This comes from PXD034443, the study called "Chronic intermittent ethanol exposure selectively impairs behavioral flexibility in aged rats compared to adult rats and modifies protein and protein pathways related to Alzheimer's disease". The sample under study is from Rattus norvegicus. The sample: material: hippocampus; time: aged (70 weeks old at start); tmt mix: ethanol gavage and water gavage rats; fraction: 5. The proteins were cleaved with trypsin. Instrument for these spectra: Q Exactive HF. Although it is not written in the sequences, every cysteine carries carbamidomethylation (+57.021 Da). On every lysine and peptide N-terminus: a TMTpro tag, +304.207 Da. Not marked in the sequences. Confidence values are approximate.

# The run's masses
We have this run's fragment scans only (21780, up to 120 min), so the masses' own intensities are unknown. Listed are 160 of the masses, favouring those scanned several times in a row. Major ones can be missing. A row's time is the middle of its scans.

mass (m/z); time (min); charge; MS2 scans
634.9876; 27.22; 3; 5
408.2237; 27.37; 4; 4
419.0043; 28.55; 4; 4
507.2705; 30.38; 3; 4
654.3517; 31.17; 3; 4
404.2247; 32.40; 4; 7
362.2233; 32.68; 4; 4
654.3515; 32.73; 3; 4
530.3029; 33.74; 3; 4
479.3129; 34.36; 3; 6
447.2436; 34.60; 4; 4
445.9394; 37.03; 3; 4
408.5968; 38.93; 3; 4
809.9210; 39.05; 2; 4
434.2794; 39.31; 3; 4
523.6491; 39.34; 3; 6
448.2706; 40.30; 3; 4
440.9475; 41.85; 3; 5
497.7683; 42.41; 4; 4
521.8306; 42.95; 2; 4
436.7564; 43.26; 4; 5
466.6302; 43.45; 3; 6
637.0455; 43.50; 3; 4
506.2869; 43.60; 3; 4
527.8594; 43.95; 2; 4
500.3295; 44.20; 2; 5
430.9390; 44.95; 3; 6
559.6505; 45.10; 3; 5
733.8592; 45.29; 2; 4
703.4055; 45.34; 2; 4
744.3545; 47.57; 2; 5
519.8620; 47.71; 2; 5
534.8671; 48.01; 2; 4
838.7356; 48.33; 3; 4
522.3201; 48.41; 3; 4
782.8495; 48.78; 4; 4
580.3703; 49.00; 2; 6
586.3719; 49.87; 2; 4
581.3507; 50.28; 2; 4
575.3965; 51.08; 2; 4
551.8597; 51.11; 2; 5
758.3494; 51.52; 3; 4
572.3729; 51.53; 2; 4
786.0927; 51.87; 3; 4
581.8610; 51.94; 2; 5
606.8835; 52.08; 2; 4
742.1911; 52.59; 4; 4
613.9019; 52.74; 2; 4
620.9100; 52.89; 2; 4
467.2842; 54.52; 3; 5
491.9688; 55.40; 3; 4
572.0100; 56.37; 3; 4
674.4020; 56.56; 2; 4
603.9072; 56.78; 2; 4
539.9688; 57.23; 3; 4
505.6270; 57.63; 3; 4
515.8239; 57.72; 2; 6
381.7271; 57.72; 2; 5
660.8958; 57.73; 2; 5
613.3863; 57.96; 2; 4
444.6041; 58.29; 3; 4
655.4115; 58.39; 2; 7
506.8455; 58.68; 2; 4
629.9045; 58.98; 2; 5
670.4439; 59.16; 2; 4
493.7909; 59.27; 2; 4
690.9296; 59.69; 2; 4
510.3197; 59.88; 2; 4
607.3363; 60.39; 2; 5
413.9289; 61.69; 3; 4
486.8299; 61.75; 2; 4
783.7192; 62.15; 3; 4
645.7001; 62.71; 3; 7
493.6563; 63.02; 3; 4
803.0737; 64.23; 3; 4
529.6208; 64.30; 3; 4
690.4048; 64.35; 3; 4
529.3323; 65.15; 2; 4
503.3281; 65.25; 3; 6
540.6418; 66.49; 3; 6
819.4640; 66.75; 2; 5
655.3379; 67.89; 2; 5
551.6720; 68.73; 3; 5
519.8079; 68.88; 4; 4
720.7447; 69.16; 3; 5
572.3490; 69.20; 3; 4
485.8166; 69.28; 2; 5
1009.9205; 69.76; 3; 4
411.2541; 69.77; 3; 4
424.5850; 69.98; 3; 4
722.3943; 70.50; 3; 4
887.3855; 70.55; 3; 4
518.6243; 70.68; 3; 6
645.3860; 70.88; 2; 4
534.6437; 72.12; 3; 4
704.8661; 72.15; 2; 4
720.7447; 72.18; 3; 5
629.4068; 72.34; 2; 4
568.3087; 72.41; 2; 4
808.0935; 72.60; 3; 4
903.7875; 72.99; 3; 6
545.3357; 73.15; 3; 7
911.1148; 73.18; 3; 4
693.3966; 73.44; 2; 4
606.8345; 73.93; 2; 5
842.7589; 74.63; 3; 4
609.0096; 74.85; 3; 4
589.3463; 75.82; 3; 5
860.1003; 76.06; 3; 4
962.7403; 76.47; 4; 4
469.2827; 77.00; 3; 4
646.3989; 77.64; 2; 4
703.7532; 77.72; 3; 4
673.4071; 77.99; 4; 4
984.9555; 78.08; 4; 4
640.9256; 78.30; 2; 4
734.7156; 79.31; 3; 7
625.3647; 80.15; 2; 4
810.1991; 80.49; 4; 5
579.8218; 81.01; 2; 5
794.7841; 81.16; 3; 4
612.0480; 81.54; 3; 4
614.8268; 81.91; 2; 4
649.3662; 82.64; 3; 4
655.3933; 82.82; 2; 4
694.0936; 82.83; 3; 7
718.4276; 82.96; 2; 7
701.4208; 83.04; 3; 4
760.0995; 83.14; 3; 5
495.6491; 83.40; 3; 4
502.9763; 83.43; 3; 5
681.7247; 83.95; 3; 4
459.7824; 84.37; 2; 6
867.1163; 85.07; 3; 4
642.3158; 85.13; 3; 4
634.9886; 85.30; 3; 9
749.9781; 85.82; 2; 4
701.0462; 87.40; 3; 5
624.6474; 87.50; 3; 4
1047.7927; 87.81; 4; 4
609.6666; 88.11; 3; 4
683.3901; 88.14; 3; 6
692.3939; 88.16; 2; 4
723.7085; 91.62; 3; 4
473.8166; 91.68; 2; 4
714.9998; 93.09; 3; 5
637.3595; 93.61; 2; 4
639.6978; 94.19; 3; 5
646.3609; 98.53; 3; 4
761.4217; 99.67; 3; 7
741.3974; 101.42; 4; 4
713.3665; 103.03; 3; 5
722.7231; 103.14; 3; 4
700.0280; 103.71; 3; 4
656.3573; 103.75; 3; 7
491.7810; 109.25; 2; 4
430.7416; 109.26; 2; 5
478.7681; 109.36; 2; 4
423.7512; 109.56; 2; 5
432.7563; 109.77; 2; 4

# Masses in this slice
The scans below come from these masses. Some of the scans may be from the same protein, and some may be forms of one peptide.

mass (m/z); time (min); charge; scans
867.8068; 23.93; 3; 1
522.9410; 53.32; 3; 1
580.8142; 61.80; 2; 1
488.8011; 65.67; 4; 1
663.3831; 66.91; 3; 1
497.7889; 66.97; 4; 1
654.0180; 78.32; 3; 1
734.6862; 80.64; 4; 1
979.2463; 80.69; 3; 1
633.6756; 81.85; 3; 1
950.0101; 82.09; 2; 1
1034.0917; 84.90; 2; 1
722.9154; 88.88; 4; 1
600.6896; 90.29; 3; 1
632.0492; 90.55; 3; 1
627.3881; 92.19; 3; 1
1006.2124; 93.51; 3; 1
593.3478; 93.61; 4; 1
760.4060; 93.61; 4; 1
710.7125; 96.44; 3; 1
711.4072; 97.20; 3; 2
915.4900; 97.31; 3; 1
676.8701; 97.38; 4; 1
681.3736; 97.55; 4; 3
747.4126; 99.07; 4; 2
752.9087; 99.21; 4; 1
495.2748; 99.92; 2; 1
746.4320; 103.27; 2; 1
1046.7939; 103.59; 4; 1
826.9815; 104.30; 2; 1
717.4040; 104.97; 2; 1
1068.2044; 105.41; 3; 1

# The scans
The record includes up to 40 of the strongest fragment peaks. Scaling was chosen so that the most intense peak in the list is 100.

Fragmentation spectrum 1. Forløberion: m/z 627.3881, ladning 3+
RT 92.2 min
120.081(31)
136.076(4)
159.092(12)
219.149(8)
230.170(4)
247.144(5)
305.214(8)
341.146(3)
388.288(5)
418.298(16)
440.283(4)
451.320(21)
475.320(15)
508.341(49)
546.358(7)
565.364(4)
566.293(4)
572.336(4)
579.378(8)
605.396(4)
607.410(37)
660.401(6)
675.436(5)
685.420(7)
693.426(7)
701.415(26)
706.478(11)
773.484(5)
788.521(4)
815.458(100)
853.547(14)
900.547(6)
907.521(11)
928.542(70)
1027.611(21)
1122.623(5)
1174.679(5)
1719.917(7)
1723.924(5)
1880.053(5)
Candidates:
#1 IGPENLVFVVGK [very strong, 99%]
Peak annotations: F immonium 120.081, internal-VF-CO 219.149, internal-VF 247.144, intact tag 305.214, internal-PEN 341.146, b1 418.298, y1 451.320, b2 475.320, y2 508.341, y3 607.410, b4 701.415, y4 706.478, b5 815.458, y5 853.547, a6 900.547, b6 928.542, b7 1027.611, b8 1174.679

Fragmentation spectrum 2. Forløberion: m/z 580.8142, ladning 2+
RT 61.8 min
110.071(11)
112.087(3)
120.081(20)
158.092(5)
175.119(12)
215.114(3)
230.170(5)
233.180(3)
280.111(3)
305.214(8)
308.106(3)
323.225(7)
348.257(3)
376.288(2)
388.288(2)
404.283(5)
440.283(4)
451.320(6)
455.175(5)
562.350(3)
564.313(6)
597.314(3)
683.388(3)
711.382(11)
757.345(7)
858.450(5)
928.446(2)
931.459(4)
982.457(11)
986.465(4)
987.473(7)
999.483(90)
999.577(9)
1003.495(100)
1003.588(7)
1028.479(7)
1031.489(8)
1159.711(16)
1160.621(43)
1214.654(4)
Candidates:
#1 VCFFAGR [very strong, 99%]
Peak annotations: R-NH3 immonium 112.087, F immonium 120.081, y1-NH3 158.092, y1 175.119, y2-NH3 215.114, intact tag 305.214, a1 376.288, b1 404.283, b2 564.313, y5 597.314, a3 683.388, b3 711.382, y6 757.345, b4 858.450, precursor 1160.621

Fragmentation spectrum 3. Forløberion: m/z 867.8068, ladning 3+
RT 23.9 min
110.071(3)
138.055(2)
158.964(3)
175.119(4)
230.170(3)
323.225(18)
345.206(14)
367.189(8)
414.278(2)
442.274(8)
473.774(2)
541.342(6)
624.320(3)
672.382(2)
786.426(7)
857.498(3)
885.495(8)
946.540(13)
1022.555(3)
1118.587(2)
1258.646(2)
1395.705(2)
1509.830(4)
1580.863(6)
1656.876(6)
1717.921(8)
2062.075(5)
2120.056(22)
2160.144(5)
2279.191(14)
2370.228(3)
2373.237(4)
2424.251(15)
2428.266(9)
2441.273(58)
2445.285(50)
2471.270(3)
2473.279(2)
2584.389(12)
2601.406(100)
Candidates: not identified

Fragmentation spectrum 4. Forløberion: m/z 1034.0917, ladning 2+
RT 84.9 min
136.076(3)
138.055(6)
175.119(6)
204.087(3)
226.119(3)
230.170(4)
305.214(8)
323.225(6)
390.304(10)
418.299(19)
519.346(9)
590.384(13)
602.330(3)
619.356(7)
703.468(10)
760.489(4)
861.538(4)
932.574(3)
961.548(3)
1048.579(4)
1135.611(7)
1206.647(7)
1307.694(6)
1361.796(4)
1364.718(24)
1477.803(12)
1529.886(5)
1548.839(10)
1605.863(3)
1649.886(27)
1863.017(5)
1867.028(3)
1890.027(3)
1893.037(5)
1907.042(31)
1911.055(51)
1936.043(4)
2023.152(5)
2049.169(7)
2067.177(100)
Candidates:
#1 ITALGTASSAGTLPVTFR [very strong, 99%]
Peak annotations: y1 175.119, intact tag 305.214, a1 390.304, b1 418.299, b2 519.346, b3 590.384, y5-NH3 602.330, y5 619.356, b4 703.468, b5 760.489, b6 861.538, b7 932.574, y9 961.548, y10 1048.579, y11 1135.611, y12 1206.647, y13 1307.694, y14 1364.718, y15 1477.803, y16 1548.839, y17 1649.886, precursor 2067.177

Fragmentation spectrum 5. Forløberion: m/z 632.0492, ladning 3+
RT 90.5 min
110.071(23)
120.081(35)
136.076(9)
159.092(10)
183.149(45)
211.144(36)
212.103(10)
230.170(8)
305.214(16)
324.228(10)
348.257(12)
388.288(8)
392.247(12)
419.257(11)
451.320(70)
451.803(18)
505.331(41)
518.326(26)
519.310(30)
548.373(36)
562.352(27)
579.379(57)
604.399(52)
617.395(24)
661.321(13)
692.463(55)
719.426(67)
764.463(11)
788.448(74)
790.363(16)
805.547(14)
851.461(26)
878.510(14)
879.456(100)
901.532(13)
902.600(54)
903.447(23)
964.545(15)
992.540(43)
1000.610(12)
Candidates:
#1 SLVDCIPLLQK [very strong, 99%]
Peak annotations: internal-IP-CO 183.149, internal-IP 211.144, intact tag 305.214, internal-IPL 324.228, b1 392.247, y1 451.320, y5^2+ 451.803, b2 505.331, y2-NH3 562.352, y2 579.379, b3 604.399, y3 692.463, b4 719.426, y4 805.547, a5 851.461, b5 879.456, y5 902.600, a6 964.545, b6 992.540

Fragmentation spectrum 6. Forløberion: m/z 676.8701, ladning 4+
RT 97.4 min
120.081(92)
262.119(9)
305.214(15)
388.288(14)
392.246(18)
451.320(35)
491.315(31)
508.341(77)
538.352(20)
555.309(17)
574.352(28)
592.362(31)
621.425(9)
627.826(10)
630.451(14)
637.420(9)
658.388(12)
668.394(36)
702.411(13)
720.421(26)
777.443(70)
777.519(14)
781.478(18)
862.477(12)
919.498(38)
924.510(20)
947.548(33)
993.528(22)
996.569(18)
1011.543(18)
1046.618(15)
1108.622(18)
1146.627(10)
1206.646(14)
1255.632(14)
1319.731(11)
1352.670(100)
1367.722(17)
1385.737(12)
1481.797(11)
Candidates:
#1 SVTQGFSFNILCVGET[-18.0106]GIGK [weak, 55%]
#2 SVTQGFSFNILCVGE[-18.0106]TGIGK [very weak, 30%]
Positional isomers that this scan does not fully resolve.
Peak annotations (top candidate): F immonium 120.081, internal-FN 262.119, intact tag 305.214, b1 392.246, y1 451.320, b2 491.315, y2 508.341, b3-H2O 574.352, b3 592.362, y3 621.425, b4-H2O 702.411, b4 720.421, b5 777.443, b6 924.510, y7 947.548, b7-H2O 993.528, b7 1011.543, y8 1046.618, y9 1206.646, b9-NH3 1255.632, y10 1319.731, b10-H2O 1367.722, b10 1385.737, b11-NH3 1481.797

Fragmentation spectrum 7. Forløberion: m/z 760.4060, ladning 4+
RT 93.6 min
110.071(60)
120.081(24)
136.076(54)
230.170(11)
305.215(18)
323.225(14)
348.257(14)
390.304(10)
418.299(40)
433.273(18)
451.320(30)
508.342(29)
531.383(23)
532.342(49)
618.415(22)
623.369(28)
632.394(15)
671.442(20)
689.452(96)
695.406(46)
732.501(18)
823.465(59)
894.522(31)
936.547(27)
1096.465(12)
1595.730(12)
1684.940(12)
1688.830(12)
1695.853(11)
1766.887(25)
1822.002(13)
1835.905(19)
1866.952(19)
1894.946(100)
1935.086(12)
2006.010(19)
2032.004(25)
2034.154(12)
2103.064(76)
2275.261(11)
Candidates: not identified

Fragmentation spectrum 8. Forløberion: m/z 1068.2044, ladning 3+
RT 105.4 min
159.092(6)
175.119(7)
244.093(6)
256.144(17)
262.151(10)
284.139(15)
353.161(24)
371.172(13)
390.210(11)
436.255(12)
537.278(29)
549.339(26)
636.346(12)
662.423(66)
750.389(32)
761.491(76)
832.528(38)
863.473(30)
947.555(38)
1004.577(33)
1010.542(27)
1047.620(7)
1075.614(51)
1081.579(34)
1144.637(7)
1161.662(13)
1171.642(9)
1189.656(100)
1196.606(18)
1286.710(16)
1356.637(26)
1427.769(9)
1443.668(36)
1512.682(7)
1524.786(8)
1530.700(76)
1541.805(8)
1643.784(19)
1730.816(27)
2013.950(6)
Candidates:
#1 MLIVADGANPWSISSCDAFLNVFQSR [very strong, 99%]
Peak annotations: W immonium 159.092, y1 175.119, internal-ADG 244.093, internal-PW-CO 256.144, y2 262.151, internal-PW 284.139, internal-PWS-H2O 353.161, internal-PWS 371.172, y3 390.210, b1 436.255, y4 537.278, b2 549.339, y5 636.346, b3 662.423, y6 750.389, b4 761.491, b5 832.528, y7 863.473, b6 947.555, b7 1004.577, y8 1010.542, a8 1047.620, b8 1075.614, y9 1081.579, a9 1161.662, b9-H2O 1171.642, b9 1189.656, y10 1196.606, b10 1286.710, y11 1356.637, y12 1443.668, y13-H2O 1512.682, y13 1530.700, b12-H2O 1541.805, y14 1643.784, y15 1730.816, y17 2013.950

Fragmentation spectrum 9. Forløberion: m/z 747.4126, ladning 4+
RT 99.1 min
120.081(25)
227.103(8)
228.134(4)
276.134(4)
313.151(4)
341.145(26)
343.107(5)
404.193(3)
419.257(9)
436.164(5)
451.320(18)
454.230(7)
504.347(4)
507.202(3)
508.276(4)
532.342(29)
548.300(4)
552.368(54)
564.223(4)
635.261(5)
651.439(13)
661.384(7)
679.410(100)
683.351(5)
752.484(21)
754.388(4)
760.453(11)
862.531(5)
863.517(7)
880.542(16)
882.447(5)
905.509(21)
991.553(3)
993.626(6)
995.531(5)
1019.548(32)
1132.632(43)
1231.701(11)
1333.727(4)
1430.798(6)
Candidates:
#1 NLFPENLVQACFQQIQTVTK [very strong, 99%]
Peak annotations: F immonium 120.081, internal-PE 227.103, internal-NL 228.134, internal-FQ 276.134, internal-PEN 341.145, internal-FQQ 404.193, b1 419.257, internal-CFQ 436.164, y1 451.320, internal-PENL 454.230, a2 504.347, internal-QACF 507.202, b2 532.342, y2 552.368, internal-CFQQ 564.223, y3 651.439, b3 679.410, y4 752.484, y5-H2O 862.531, y5-NH3 863.517, y5 880.542, b5 905.509, a6 991.553, y6 993.626, b6 1019.548, b7 1132.632, b8 1231.701, b10 1430.798

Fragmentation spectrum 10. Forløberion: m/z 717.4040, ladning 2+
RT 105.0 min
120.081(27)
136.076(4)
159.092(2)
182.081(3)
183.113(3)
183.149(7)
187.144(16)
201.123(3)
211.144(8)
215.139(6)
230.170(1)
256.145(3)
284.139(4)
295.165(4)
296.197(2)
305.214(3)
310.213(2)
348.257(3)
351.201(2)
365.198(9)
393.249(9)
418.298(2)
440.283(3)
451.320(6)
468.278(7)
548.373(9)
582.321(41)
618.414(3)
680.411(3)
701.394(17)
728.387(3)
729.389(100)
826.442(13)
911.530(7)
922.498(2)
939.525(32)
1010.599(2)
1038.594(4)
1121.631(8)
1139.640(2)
Candidates:
#1 YNFPLVTLY [very strong, 99%]
Peak annotations: F immonium 120.081, Y immonium 136.076, y1 182.081, internal-VT-H2O 183.113, internal-PL-CO 183.149, internal-TL-CO 187.144, internal-VT 201.123, internal-PL 211.144, internal-TL 215.139, y2 295.165, intact tag 305.214, internal-PLV 310.213, a1 440.283, b1 468.278, b2 582.321, a3 701.394, b3 729.389, b4 826.442, a5 911.530, b5-NH3 922.498, b5 939.525, a6 1010.599, b6 1038.594, b7-H2O 1121.631, b7 1139.640

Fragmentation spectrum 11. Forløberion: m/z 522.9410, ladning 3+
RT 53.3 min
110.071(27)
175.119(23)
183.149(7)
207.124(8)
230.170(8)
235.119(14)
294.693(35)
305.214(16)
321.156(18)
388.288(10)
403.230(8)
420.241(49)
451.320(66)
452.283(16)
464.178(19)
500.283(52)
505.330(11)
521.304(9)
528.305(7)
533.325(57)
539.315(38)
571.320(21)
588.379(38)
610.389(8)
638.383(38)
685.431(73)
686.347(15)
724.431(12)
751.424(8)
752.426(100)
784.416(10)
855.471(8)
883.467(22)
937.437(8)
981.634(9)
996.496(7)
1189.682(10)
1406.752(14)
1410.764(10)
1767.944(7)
Candidates:
#1 DLPD[-18.0106]GPDAPIDR [strong, 85%]
Peak annotations: y1 175.119, intact tag 305.214, y3 403.230, b1 420.241, internal-PD[-18.0106]GPD 464.178, y4 500.283, a2 505.330, b2 533.325, y5 571.320, y6 686.347, b5 784.416, y9 937.437, b7 996.496

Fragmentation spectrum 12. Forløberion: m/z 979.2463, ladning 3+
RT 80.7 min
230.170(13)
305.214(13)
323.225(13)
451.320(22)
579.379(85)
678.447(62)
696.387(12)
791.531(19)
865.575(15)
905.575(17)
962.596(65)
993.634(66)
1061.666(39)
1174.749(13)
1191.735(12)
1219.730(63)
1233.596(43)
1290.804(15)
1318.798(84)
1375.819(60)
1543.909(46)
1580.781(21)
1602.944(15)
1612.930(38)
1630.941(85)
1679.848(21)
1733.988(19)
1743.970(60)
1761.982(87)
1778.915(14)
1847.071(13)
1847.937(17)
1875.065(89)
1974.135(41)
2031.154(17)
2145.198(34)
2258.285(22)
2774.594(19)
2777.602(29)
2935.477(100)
Candidates:
#1 QKQPEVGPASMIVGNLVAGK [very strong, 99%]
Peak annotations: intact tag 305.214, y1 451.320, y3 579.379, y4 678.447, y5 791.531, b2 865.575, y6 905.575, y7 962.596, b3 993.634, y8 1061.666, y9 1174.749, a5 1191.735, b5 1219.730, a6 1290.804, b6 1318.798, b7 1375.819, b9 1543.909, a10 1602.944, b10-H2O 1612.930, b10 1630.941, a11 1733.988, b11-H2O 1743.970, b11 1761.982, a12 1847.071, b12 1875.065, b13 1974.135, b14 2031.154, b15 2145.198, b16 2258.285

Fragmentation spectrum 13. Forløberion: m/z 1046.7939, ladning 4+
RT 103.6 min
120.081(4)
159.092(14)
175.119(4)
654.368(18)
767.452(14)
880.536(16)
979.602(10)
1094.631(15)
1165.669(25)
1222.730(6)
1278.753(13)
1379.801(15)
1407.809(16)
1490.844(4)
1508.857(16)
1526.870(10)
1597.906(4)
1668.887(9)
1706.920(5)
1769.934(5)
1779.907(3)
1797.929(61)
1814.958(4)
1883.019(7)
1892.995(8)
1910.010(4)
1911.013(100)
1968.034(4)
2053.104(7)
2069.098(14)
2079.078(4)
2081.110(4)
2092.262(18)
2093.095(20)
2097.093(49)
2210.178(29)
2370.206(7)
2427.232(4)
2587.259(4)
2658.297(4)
Candidates:
#1 KLENEGQTCELWLCGCAFTLADVLLGATLHR [very strong, 99%]
Peak annotations: F immonium 120.081, W immonium 159.092, y1 175.119, y6 654.368, y7 767.452, y8 880.536, y9 979.602, y10 1094.631, y11 1165.669, b5 1222.730, y12 1278.753, y13 1379.801, b7 1407.809, b8-H2O 1490.844, b8 1508.857, y14 1526.870, y15 1597.906, b9 1668.887, a10 1769.934, b10-H2O 1779.907, b10 1797.929, y17 1814.958, a11 1883.019, b11-H2O 1892.995, b11 1911.013, a12 2069.098, b12-H2O 2079.078, b12 2097.093, b13 2210.178, b14 2370.206, b15 2427.232, b16 2587.259, b17 2658.297

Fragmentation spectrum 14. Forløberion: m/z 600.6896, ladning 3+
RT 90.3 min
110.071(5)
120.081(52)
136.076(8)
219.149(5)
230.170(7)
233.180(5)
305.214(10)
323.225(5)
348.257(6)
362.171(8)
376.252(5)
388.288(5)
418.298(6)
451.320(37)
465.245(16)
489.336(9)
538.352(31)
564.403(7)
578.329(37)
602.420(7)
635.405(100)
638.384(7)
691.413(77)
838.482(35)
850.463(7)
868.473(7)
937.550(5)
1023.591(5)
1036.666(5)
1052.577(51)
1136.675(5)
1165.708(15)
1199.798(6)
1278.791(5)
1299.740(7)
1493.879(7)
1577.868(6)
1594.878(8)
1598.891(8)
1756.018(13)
Candidates:
#1 CLLFVDIPSK [very strong, 99%]
Peak annotations: F immonium 120.081, intact tag 305.214, internal-FVD 362.171, y1 451.320, b1 465.245, y2 538.352, b2 578.329, y3 635.405, b3 691.413, b4 838.482, b5 937.550, b6 1052.577

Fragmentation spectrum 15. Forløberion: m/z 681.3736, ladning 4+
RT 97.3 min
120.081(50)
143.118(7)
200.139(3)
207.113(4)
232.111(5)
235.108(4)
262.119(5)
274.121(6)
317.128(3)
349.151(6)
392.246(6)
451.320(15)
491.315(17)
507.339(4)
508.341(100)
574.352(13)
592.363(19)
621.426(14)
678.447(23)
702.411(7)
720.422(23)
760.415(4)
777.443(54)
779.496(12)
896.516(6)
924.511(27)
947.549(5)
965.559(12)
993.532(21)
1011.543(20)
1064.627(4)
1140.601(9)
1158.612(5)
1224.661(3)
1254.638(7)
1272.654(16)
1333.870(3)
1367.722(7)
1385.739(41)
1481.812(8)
Candidates:
#1 SVTQGFSFNILCVGETGIGK [very strong, 99%]
Peak annotations: F immonium 120.081, internal-FS-CO 207.113, internal-FS 235.108, internal-FN 262.119, internal-LC 274.121, internal-CVG 317.128, internal-SFN 349.151, b1 392.246, y1 451.320, b2 491.315, y2 508.341, b3-H2O 574.352, b3 592.363, y3 621.426, y4 678.447, b4-H2O 702.411, b4 720.422, b5-NH3 760.415, b5 777.443, y5 779.496, a6 896.516, b6 924.511, y7-H2O 947.549, y7 965.559, b7-H2O 993.532, b7 1011.543, y8 1064.627, b8-H2O 1140.601, b8 1158.612, y9 1224.661, b9-H2O 1254.638, b9 1272.654, b10-H2O 1367.722, b10 1385.739

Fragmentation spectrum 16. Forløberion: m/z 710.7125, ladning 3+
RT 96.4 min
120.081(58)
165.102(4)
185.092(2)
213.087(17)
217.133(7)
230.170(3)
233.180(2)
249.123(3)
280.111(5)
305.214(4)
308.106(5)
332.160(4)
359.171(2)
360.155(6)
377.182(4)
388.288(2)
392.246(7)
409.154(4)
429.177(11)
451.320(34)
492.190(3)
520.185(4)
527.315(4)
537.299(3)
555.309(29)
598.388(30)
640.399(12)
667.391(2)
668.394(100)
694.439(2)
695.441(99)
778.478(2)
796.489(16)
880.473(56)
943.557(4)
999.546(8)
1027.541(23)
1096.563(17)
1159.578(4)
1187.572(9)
Candidates:
#1 SYLPDFCFTPFK [very strong, 99%]
Peak annotations: F immonium 120.081, internal-PD-CO 185.092, internal-PD 213.087, internal-FT 249.123, internal-FC-CO 280.111, intact tag 305.214, internal-FC 308.106, internal-PDF 360.155, b1 392.246, internal-CFT 409.154, y1 451.320, internal-PDFC 520.185, a2 527.315, b2-H2O 537.299, b2 555.309, y2 598.388, a3 640.399, b3 668.394, y3 695.441, y4-H2O 778.478, y4 796.489, b5 880.473, y5 943.557, a6 999.546, b6 1027.541, a7 1159.578, b7 1187.572

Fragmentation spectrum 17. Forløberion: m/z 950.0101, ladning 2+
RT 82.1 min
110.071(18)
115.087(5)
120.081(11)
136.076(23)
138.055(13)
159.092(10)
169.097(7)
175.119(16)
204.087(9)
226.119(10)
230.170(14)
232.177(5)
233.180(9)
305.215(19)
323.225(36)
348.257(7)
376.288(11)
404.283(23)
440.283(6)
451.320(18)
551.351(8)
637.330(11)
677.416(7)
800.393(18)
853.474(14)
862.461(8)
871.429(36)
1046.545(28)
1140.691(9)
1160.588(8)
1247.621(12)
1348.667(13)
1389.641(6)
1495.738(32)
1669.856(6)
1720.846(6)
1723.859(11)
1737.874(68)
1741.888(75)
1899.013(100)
Candidates:
#1 VFTSNPSPAVLCFR [very strong, 99%]
Peak annotations: F immonium 120.081, y1 175.119, intact tag 305.215, a1 376.288, b1 404.283, b2 551.351, b5 853.474, y7 862.461, y9 1046.545, y10 1160.588, y11 1247.621, y12 1348.667, y13 1495.738, precursor 1899.013

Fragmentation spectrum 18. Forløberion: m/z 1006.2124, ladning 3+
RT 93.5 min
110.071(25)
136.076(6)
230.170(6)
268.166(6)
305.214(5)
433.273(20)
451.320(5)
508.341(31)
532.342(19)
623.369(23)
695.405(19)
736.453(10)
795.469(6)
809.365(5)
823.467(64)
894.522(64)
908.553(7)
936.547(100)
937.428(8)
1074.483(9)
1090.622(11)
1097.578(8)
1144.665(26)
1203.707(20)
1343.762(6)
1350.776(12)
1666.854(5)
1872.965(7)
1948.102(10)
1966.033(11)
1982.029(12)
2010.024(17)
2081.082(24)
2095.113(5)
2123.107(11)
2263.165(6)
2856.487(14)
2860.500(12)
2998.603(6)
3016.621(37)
Candidates:
#1 QVYQLPGLFCYAQHIASIDGK [very strong, 99%]
Peak annotations: H immonium 110.071, Y immonium 136.076, internal-LPG 268.166, intact tag 305.214, b1 433.273, y1 451.320, y2 508.341, b2 532.342, y3 623.369, b3 695.405, y4 736.453, a4 795.469, b4 823.467, y6 894.522, a5 908.553, b5 936.547, b7 1090.622, b16^2+ 1097.578, y8 1144.665, b8 1203.707, y10 1343.762, b9 1350.776, y12 1666.854, b13 1872.965, y15-H2O 1966.033, a14 1982.029, b14 2010.024, y16 2081.082, a15 2095.113, b15 2123.107, b17-H2O 2263.165, precursor 3016.621

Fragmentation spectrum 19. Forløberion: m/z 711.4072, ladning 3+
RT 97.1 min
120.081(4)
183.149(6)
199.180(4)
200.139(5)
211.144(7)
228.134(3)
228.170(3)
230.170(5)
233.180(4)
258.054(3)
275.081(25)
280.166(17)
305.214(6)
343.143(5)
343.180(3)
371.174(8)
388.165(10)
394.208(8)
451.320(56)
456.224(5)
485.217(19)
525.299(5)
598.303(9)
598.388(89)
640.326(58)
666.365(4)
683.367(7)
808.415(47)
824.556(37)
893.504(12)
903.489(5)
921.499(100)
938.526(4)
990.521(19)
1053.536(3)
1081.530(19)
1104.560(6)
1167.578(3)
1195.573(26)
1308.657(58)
Candidates:
#1 GYDAPLCNLILFK [very strong, 99%]
Peak annotations: F immonium 120.081, internal-PL-CO 183.149, internal-NL-CO 200.139, internal-PL 211.144, internal-NL 228.134, internal-CN 275.081, intact tag 305.214, internal-PLC 371.174, internal-LCN 388.165, y1 451.320, internal-PLCN 485.217, b2 525.299, internal-PLCNL 598.303, y2 598.388, b3 640.326, b5 808.415, y4 824.556, a6 893.504, b6-H2O 903.489, b6 921.499, a7 1053.536, b7 1081.530, a8 1167.578, b8 1195.573, b9 1308.657

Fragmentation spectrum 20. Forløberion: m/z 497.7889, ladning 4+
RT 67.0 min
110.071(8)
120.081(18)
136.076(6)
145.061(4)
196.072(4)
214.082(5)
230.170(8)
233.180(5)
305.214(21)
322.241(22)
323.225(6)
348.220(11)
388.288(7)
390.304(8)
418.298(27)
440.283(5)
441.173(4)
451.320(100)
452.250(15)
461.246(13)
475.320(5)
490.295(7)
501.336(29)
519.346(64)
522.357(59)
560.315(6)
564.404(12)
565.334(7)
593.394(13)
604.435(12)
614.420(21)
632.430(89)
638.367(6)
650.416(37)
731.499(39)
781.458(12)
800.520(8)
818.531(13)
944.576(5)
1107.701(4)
Candidates:
#1 ITLVSSGSGTMGAAK [very strong, 99%]
Peak annotations: internal-SG 145.061, intact tag 305.214, a1 390.304, b1 418.298, y1 451.320, b2-H2O 501.336, b2 519.346, y2 522.357, y3 593.394, a3 604.435, b3-H2O 614.420, b3 632.430, y4 650.416, b4 731.499, y5 781.458, b5-H2O 800.520, b5 818.531, b7-H2O 944.576

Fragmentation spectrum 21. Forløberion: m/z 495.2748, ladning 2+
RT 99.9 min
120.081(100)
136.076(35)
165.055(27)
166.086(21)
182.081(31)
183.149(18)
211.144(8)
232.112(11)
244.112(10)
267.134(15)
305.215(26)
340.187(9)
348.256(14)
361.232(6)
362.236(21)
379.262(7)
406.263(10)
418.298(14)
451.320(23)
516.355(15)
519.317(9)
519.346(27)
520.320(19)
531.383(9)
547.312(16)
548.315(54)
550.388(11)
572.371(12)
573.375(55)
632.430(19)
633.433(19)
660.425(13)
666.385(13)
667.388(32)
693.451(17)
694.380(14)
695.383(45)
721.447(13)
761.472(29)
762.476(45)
Candidates: no peptide assigned

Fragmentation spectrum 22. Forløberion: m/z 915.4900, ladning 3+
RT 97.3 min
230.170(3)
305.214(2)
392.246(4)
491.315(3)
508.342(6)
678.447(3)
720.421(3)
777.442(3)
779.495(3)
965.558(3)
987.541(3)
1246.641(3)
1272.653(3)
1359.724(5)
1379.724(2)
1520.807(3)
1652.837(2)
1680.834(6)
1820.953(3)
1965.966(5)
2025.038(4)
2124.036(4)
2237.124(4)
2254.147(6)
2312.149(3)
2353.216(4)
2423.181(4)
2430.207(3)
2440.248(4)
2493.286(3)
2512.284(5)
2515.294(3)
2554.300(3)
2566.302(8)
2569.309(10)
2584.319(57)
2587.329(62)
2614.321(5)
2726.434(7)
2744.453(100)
Against scan 15, this peptide measures about 21.98 Da heavier. The peaks in common include that scan's b1, b2, b4, b5, b9, y2, y4 and y5. Moved by the same mass: that scan's y7 to 987.541, y9 to 1246.641.
Candidates:
#1 SVTQGFSFNILCVGETGIGK plus a sodium ion in place of a proton (+21.982 Da), site not determined [strong, 90%]
Peak annotations: intact tag 305.214, b1 392.246, b2 491.315, y2 508.342, y4 678.447, b4 720.421, b5 777.442, y5 779.495, y7 987.541, y9 1246.641, b9 1272.653, y10 1359.724, y14 1820.953, b15 1965.966, y16 2025.038, b17 2124.036, b18 2237.124, y18 2254.147, y19 2353.216, precursor 2744.453

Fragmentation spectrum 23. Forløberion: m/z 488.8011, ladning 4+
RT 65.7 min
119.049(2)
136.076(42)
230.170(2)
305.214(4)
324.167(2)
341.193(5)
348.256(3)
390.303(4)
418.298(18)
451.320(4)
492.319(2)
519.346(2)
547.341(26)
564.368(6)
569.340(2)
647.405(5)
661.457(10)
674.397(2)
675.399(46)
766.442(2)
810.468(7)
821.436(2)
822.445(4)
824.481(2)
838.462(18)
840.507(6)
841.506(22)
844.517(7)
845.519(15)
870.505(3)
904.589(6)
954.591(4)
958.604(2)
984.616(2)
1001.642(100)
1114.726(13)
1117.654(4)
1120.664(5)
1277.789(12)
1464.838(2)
Candidates:
#1 LEQYLPSRPLK [very strong, 99%]
Peak annotations: Y immonium 136.076, intact tag 305.214, internal-PSR 341.193, a1 390.303, b1 418.298, y1 451.320, y6-H2O^2+ 492.319, a2 519.346, b2 547.341, a3 647.405, y3 661.457, b3 675.399, a4 810.468, b4-NH3 821.436, b4 838.462, y5 904.589, y6-NH3 984.616, y6 1001.642, y7 1114.726, y8 1277.789

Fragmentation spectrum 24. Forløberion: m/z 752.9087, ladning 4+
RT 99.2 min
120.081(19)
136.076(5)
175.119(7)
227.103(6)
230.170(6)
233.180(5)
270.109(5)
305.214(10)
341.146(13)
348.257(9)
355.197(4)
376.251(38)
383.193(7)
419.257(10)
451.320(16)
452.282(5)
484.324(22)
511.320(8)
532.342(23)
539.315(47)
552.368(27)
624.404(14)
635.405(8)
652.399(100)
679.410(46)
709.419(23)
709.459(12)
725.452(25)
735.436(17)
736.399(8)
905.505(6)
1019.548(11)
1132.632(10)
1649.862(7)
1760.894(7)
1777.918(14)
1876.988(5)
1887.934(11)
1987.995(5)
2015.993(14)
Candidates: unassigned

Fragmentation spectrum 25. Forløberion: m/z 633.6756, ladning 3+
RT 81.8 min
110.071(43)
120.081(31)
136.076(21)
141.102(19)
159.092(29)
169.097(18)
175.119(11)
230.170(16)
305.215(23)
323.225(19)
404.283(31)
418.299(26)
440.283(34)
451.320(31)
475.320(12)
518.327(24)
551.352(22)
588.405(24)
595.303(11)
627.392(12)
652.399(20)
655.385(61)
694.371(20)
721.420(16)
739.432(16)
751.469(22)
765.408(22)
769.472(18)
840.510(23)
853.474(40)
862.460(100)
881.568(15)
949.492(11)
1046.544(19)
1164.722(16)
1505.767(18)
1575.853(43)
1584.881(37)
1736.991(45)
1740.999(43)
Same neutral mass as scan 17, in a different charge state and at about the same time. Recurring here: scan 17's b1, b2, b5, y1, y7 and y9.
Candidates:
#1 VFTSNPSPAVLCFR [very strong, 99%]
Peak annotations: F immonium 120.081, y1 175.119, intact tag 305.215, b1 404.283, b2 551.352, y4 595.303, b3 652.399, y5 694.371, b4-H2O 721.420, b4 739.432, y6 765.408, b5 853.474, y7 862.460, y8 949.492, y9 1046.544

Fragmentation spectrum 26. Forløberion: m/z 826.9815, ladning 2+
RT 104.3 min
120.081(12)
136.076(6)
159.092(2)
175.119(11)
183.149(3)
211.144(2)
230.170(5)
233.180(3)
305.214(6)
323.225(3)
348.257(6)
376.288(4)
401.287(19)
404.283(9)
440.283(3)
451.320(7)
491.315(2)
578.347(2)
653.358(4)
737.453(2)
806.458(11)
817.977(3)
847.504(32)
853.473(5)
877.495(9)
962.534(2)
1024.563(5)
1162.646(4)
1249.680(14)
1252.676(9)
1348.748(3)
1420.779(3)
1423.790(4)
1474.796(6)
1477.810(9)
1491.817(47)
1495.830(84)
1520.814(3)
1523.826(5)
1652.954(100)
Candidates:
#1 VSSLDAFLDLIR [very strong, 99%]
Peak annotations: F immonium 120.081, y1 175.119, intact tag 305.214, a1 376.288, y3 401.287, b1 404.283, b2 491.315, b3 578.347, b5 806.458, precursor-H2O^2+ 817.977, y7 847.504, b6 877.495, y8 962.534, b7 1024.563, y10 1162.646, y11 1249.680, b9 1252.676, precursor 1652.954

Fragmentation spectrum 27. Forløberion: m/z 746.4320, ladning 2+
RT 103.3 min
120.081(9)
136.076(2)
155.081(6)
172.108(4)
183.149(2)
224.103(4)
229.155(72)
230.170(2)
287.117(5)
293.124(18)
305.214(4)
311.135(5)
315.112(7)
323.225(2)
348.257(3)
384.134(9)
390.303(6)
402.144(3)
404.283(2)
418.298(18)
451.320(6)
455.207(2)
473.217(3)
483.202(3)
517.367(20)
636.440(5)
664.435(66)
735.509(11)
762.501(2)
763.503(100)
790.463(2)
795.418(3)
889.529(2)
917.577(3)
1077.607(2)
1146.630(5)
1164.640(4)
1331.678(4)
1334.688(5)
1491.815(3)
Candidates:
#1 IVFVPGCSVPL [very strong, 99%]
Peak annotations: F immonium 120.081, internal-PG 155.081, y2 229.155, intact tag 305.214, internal-PGC 315.112, a1 390.303, internal-PGCS 402.144, b1 418.298, b2 517.367, a3 636.440, b3 664.435, a4 735.509, b4 763.503, b6 917.577, b7 1077.607, b8-H2O 1146.630, b8 1164.640

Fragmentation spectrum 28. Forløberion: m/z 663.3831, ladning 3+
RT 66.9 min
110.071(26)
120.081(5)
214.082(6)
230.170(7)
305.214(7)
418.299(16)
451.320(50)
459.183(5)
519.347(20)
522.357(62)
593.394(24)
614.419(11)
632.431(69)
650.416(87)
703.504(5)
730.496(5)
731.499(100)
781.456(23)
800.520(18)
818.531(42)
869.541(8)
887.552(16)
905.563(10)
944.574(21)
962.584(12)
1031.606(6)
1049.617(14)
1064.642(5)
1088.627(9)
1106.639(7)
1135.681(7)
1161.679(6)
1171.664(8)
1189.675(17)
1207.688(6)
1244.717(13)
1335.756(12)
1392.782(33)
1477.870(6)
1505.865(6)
The same neutral mass as scan 20, at another charge and at about the same time. The peaks in common include that scan's b3, b4, b5, y1, y2, y3, y4 and y5.
Candidates:
#1 ITLVSSGSGTMGAAK [very strong, 99%]
Peak annotations: intact tag 305.214, b1 418.299, y1 451.320, b2 519.347, y2 522.357, y3 593.394, b3-H2O 614.419, b3 632.431, y4 650.416, a4 703.504, b4 731.499, y5 781.456, b5-H2O 800.520, b5 818.531, b6-H2O 887.552, b6 905.563, b7-H2O 944.574, b7 962.584, b8-H2O 1031.606, b8 1049.617, b9-H2O 1088.627, b9 1106.639, b10-H2O 1189.675, b10 1207.688

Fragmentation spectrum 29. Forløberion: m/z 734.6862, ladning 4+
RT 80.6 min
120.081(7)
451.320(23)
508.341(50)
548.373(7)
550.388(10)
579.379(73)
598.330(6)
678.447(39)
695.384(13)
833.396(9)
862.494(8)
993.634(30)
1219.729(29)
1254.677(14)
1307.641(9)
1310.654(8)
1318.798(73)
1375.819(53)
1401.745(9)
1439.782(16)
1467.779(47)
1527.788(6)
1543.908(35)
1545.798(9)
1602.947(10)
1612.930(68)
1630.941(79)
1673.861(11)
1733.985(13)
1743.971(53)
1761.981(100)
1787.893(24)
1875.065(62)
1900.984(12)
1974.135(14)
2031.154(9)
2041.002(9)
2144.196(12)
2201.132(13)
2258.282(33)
Same neutral mass as scan 12, at another charge and at about the same time. The peaks in common include scan 12's b11, b12, b13, b14, b16, y1, y3 and y4.
Candidates:
#1 QKQPEVGPASMIVGNLVAGK [very strong, 99%]
Peak annotations: y1 451.320, y2 508.341, y3 579.379, y4 678.447, b3 993.634, b5 1219.729, b6 1318.798, b7 1375.819, b9 1543.908, a10 1602.947, b10-H2O 1612.930, b10 1630.941, a11 1733.985, b11-H2O 1743.971, b11 1761.981, b12 1875.065, b13 1974.135, b14 2031.154, b16 2258.282

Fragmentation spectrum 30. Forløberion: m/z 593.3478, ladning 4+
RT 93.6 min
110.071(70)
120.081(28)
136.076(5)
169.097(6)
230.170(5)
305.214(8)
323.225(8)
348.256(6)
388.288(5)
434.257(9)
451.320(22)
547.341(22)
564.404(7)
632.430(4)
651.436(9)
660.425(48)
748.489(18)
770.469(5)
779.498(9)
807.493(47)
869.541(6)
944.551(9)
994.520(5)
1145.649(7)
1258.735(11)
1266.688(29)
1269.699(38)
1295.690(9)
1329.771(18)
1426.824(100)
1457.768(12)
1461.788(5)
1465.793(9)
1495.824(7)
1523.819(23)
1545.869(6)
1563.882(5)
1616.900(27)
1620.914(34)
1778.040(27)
Candidates:
#1 ELLFHPALFEVPSLK with a sodium ion in place of a proton (+21.982 Da) (unlocalised) [strong, 90%]
Peak annotations: H immonium 110.071, F immonium 120.081, internal-PA 169.097, intact tag 305.214, b1 434.257, y1 451.320, b2 547.341, y2 564.404, a3 632.430, y3 651.436, b3 660.425, y4 748.489, a4 779.498, b4 807.493, b5 944.551, y7 1145.649, y8 1258.735, y9 1329.771, y10 1426.824, a10 1495.824, b10 1523.819, y11-H2O 1545.869, y11 1563.882

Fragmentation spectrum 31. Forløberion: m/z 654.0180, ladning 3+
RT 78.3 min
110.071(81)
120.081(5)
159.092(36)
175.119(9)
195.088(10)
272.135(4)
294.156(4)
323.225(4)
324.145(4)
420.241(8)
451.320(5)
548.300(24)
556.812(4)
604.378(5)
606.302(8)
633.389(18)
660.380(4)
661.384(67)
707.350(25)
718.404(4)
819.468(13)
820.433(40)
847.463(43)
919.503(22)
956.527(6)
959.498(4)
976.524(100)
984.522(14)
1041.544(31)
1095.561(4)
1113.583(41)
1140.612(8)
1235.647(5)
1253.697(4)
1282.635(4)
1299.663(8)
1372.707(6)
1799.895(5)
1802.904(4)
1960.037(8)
Candidates:
#1 DAGLWHGVLTSVMNR [very strong, 99%]
Peak annotations: H immonium 110.071, W immonium 159.092, y1 175.119, internal-HG 195.088, y2-NH3 272.135, internal-HGV 294.156, internal-WH 324.145, b1 420.241, b3 548.300, y5 606.302, a4 633.389, b4 661.384, y6 707.350, a5 819.468, y7 820.433, b5 847.463, y8 919.503, a6 956.527, y9-NH3 959.498, y9 976.524, b6 984.522, b7 1041.544, y10 1113.583, b8 1140.612, b9 1253.697, y11-NH3 1282.635, y11 1299.663, precursor 1960.037

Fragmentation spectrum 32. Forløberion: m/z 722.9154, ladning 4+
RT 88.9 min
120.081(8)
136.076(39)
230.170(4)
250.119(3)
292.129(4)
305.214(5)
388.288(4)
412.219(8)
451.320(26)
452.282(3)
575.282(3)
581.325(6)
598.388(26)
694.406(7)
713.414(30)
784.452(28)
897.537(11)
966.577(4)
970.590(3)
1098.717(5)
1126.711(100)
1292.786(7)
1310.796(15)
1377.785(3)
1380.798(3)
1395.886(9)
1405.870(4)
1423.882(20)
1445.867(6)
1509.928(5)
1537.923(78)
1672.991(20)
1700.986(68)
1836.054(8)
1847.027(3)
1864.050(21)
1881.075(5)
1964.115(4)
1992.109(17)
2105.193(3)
Candidates:
#1 FEIKPSINYYQLADFK [very strong, 99%]
Peak annotations: F immonium 120.081, Y immonium 136.076, internal-YQ 292.129, intact tag 305.214, internal-PSIN 412.219, y1 451.320, b1 452.282, internal-PSINY 575.282, b2 581.325, y2 598.388, b3 694.406, y3 713.414, y4 784.452, y5 897.537, a4 1098.717, b4 1126.711, b6-H2O 1292.786, b6 1310.796, a7 1395.886, b7-H2O 1405.870, b7 1423.882, a8 1509.928, b8 1537.923, a9 1672.991, b9 1700.986, a10 1836.054, b10-NH3 1847.027, b10 1864.050, a11 1964.115, b11 1992.109, b12 2105.193

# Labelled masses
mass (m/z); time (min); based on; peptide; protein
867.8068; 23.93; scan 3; unassigned; -
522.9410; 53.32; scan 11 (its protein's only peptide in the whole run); DLPD[-18.0106]GPDAPIDR; Snap29 (rests on one peptide)
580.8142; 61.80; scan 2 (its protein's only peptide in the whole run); VCFFAGR; Cacng7 (rests on one peptide)
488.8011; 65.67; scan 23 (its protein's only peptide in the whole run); LEQYLPSRPLK; Chkb (rests on one peptide)
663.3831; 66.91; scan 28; ITLVSSGSGTMGAAK; Flot1
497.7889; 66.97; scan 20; ITLVSSGSGTMGAAK; Flot1
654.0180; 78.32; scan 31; DAGLWHGVLTSVMNR; Dip2a
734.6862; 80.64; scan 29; QKQPEVGPASMIVGNLVAGK; Dip2a
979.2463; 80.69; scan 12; QKQPEVGPASMIVGNLVAGK; Dip2a
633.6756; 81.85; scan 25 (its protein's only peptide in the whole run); VFTSNPSPAVLCFR; Fcho2 (rests on one peptide)
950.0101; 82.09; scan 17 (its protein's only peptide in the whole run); VFTSNPSPAVLCFR; Fcho2 (rests on one peptide)
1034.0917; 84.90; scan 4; ITALGTASSAGTLPVTFR; Slc1a2
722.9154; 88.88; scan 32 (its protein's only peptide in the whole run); FEIKPSINYYQLADFK; Rnaset2 (rests on one peptide)
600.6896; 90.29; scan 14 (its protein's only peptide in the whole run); CLLFVDIPSK; Rgn (rests on one peptide)
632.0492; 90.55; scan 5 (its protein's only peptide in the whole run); SLVDCIPLLQK; Htt (rests on one peptide)
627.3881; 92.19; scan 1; IGPENLVFVVGK; Dip2a
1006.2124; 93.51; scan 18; QVYQLPGLFCYAQHIASIDGK; Mitochondrial carrier homolog 2 (C. elegans) (Predicted), isoform CRA_b (A6HN83)
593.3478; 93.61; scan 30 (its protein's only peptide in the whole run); ELLFHPALFEVPSLK + a sodium ion in place of a proton (+21.982 Da) (site open); Nrbp1 (rests on one peptide)
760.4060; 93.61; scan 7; unassigned; -
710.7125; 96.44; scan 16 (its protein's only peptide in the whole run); SYLPDFCFTPFK; Gfus (rests on one peptide)
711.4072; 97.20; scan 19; GYDAPLCNLILFK; Acsl4
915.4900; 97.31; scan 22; SVTQGFSFNILCVGETGIGK and a sodium ion in place of a proton (+21.982 Da), position not fixed by the fragments; Septin8
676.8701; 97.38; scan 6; SVTQGFSFNILCVGET[-18.0106]GIGK (site uncertain); Septin8
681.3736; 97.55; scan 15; SVTQGFSFNILCVGETGIGK; Septin8
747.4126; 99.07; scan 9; NLFPENLVQACFQQIQTVTK; Slc1a2
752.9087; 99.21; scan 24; unassigned; -
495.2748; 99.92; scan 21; unassigned; -
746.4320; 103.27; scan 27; IVFVPGCSVPL; Rars1
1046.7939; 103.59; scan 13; KLENEGQTCELWLCGCAFTLADVLLGATLHR; Gdap1l1
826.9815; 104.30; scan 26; VSSLDAFLDLIR; Slc1a2
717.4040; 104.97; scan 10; YNFPLVTLY; Acsl4
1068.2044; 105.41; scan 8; MLIVADGANPWSISSCDAFLNVFQSR; Dip2a

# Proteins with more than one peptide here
- Scans 1, 8, 12, 29 and 31: 4 peptides of Disco-interacting protein 2 homolog A (Dip2a, F1LZ43). These scans cover residues 550-564, 621-646, 786-797 and 933-952 of its 1571 residues.
- Scans 4, 9 and 26: 3 peptides of Excitatory amino acid transporter 2 (Slc1a2, P31596). These scans cover residues 162-193 and 355-372 of its 573 residues.
- Scans 10 and 19: 2 peptides of Long-chain-fatty-acid--CoA ligase 4 (Acsl4, O35547). These scans cover residues 173-181 and 414-426 of its 711 residues.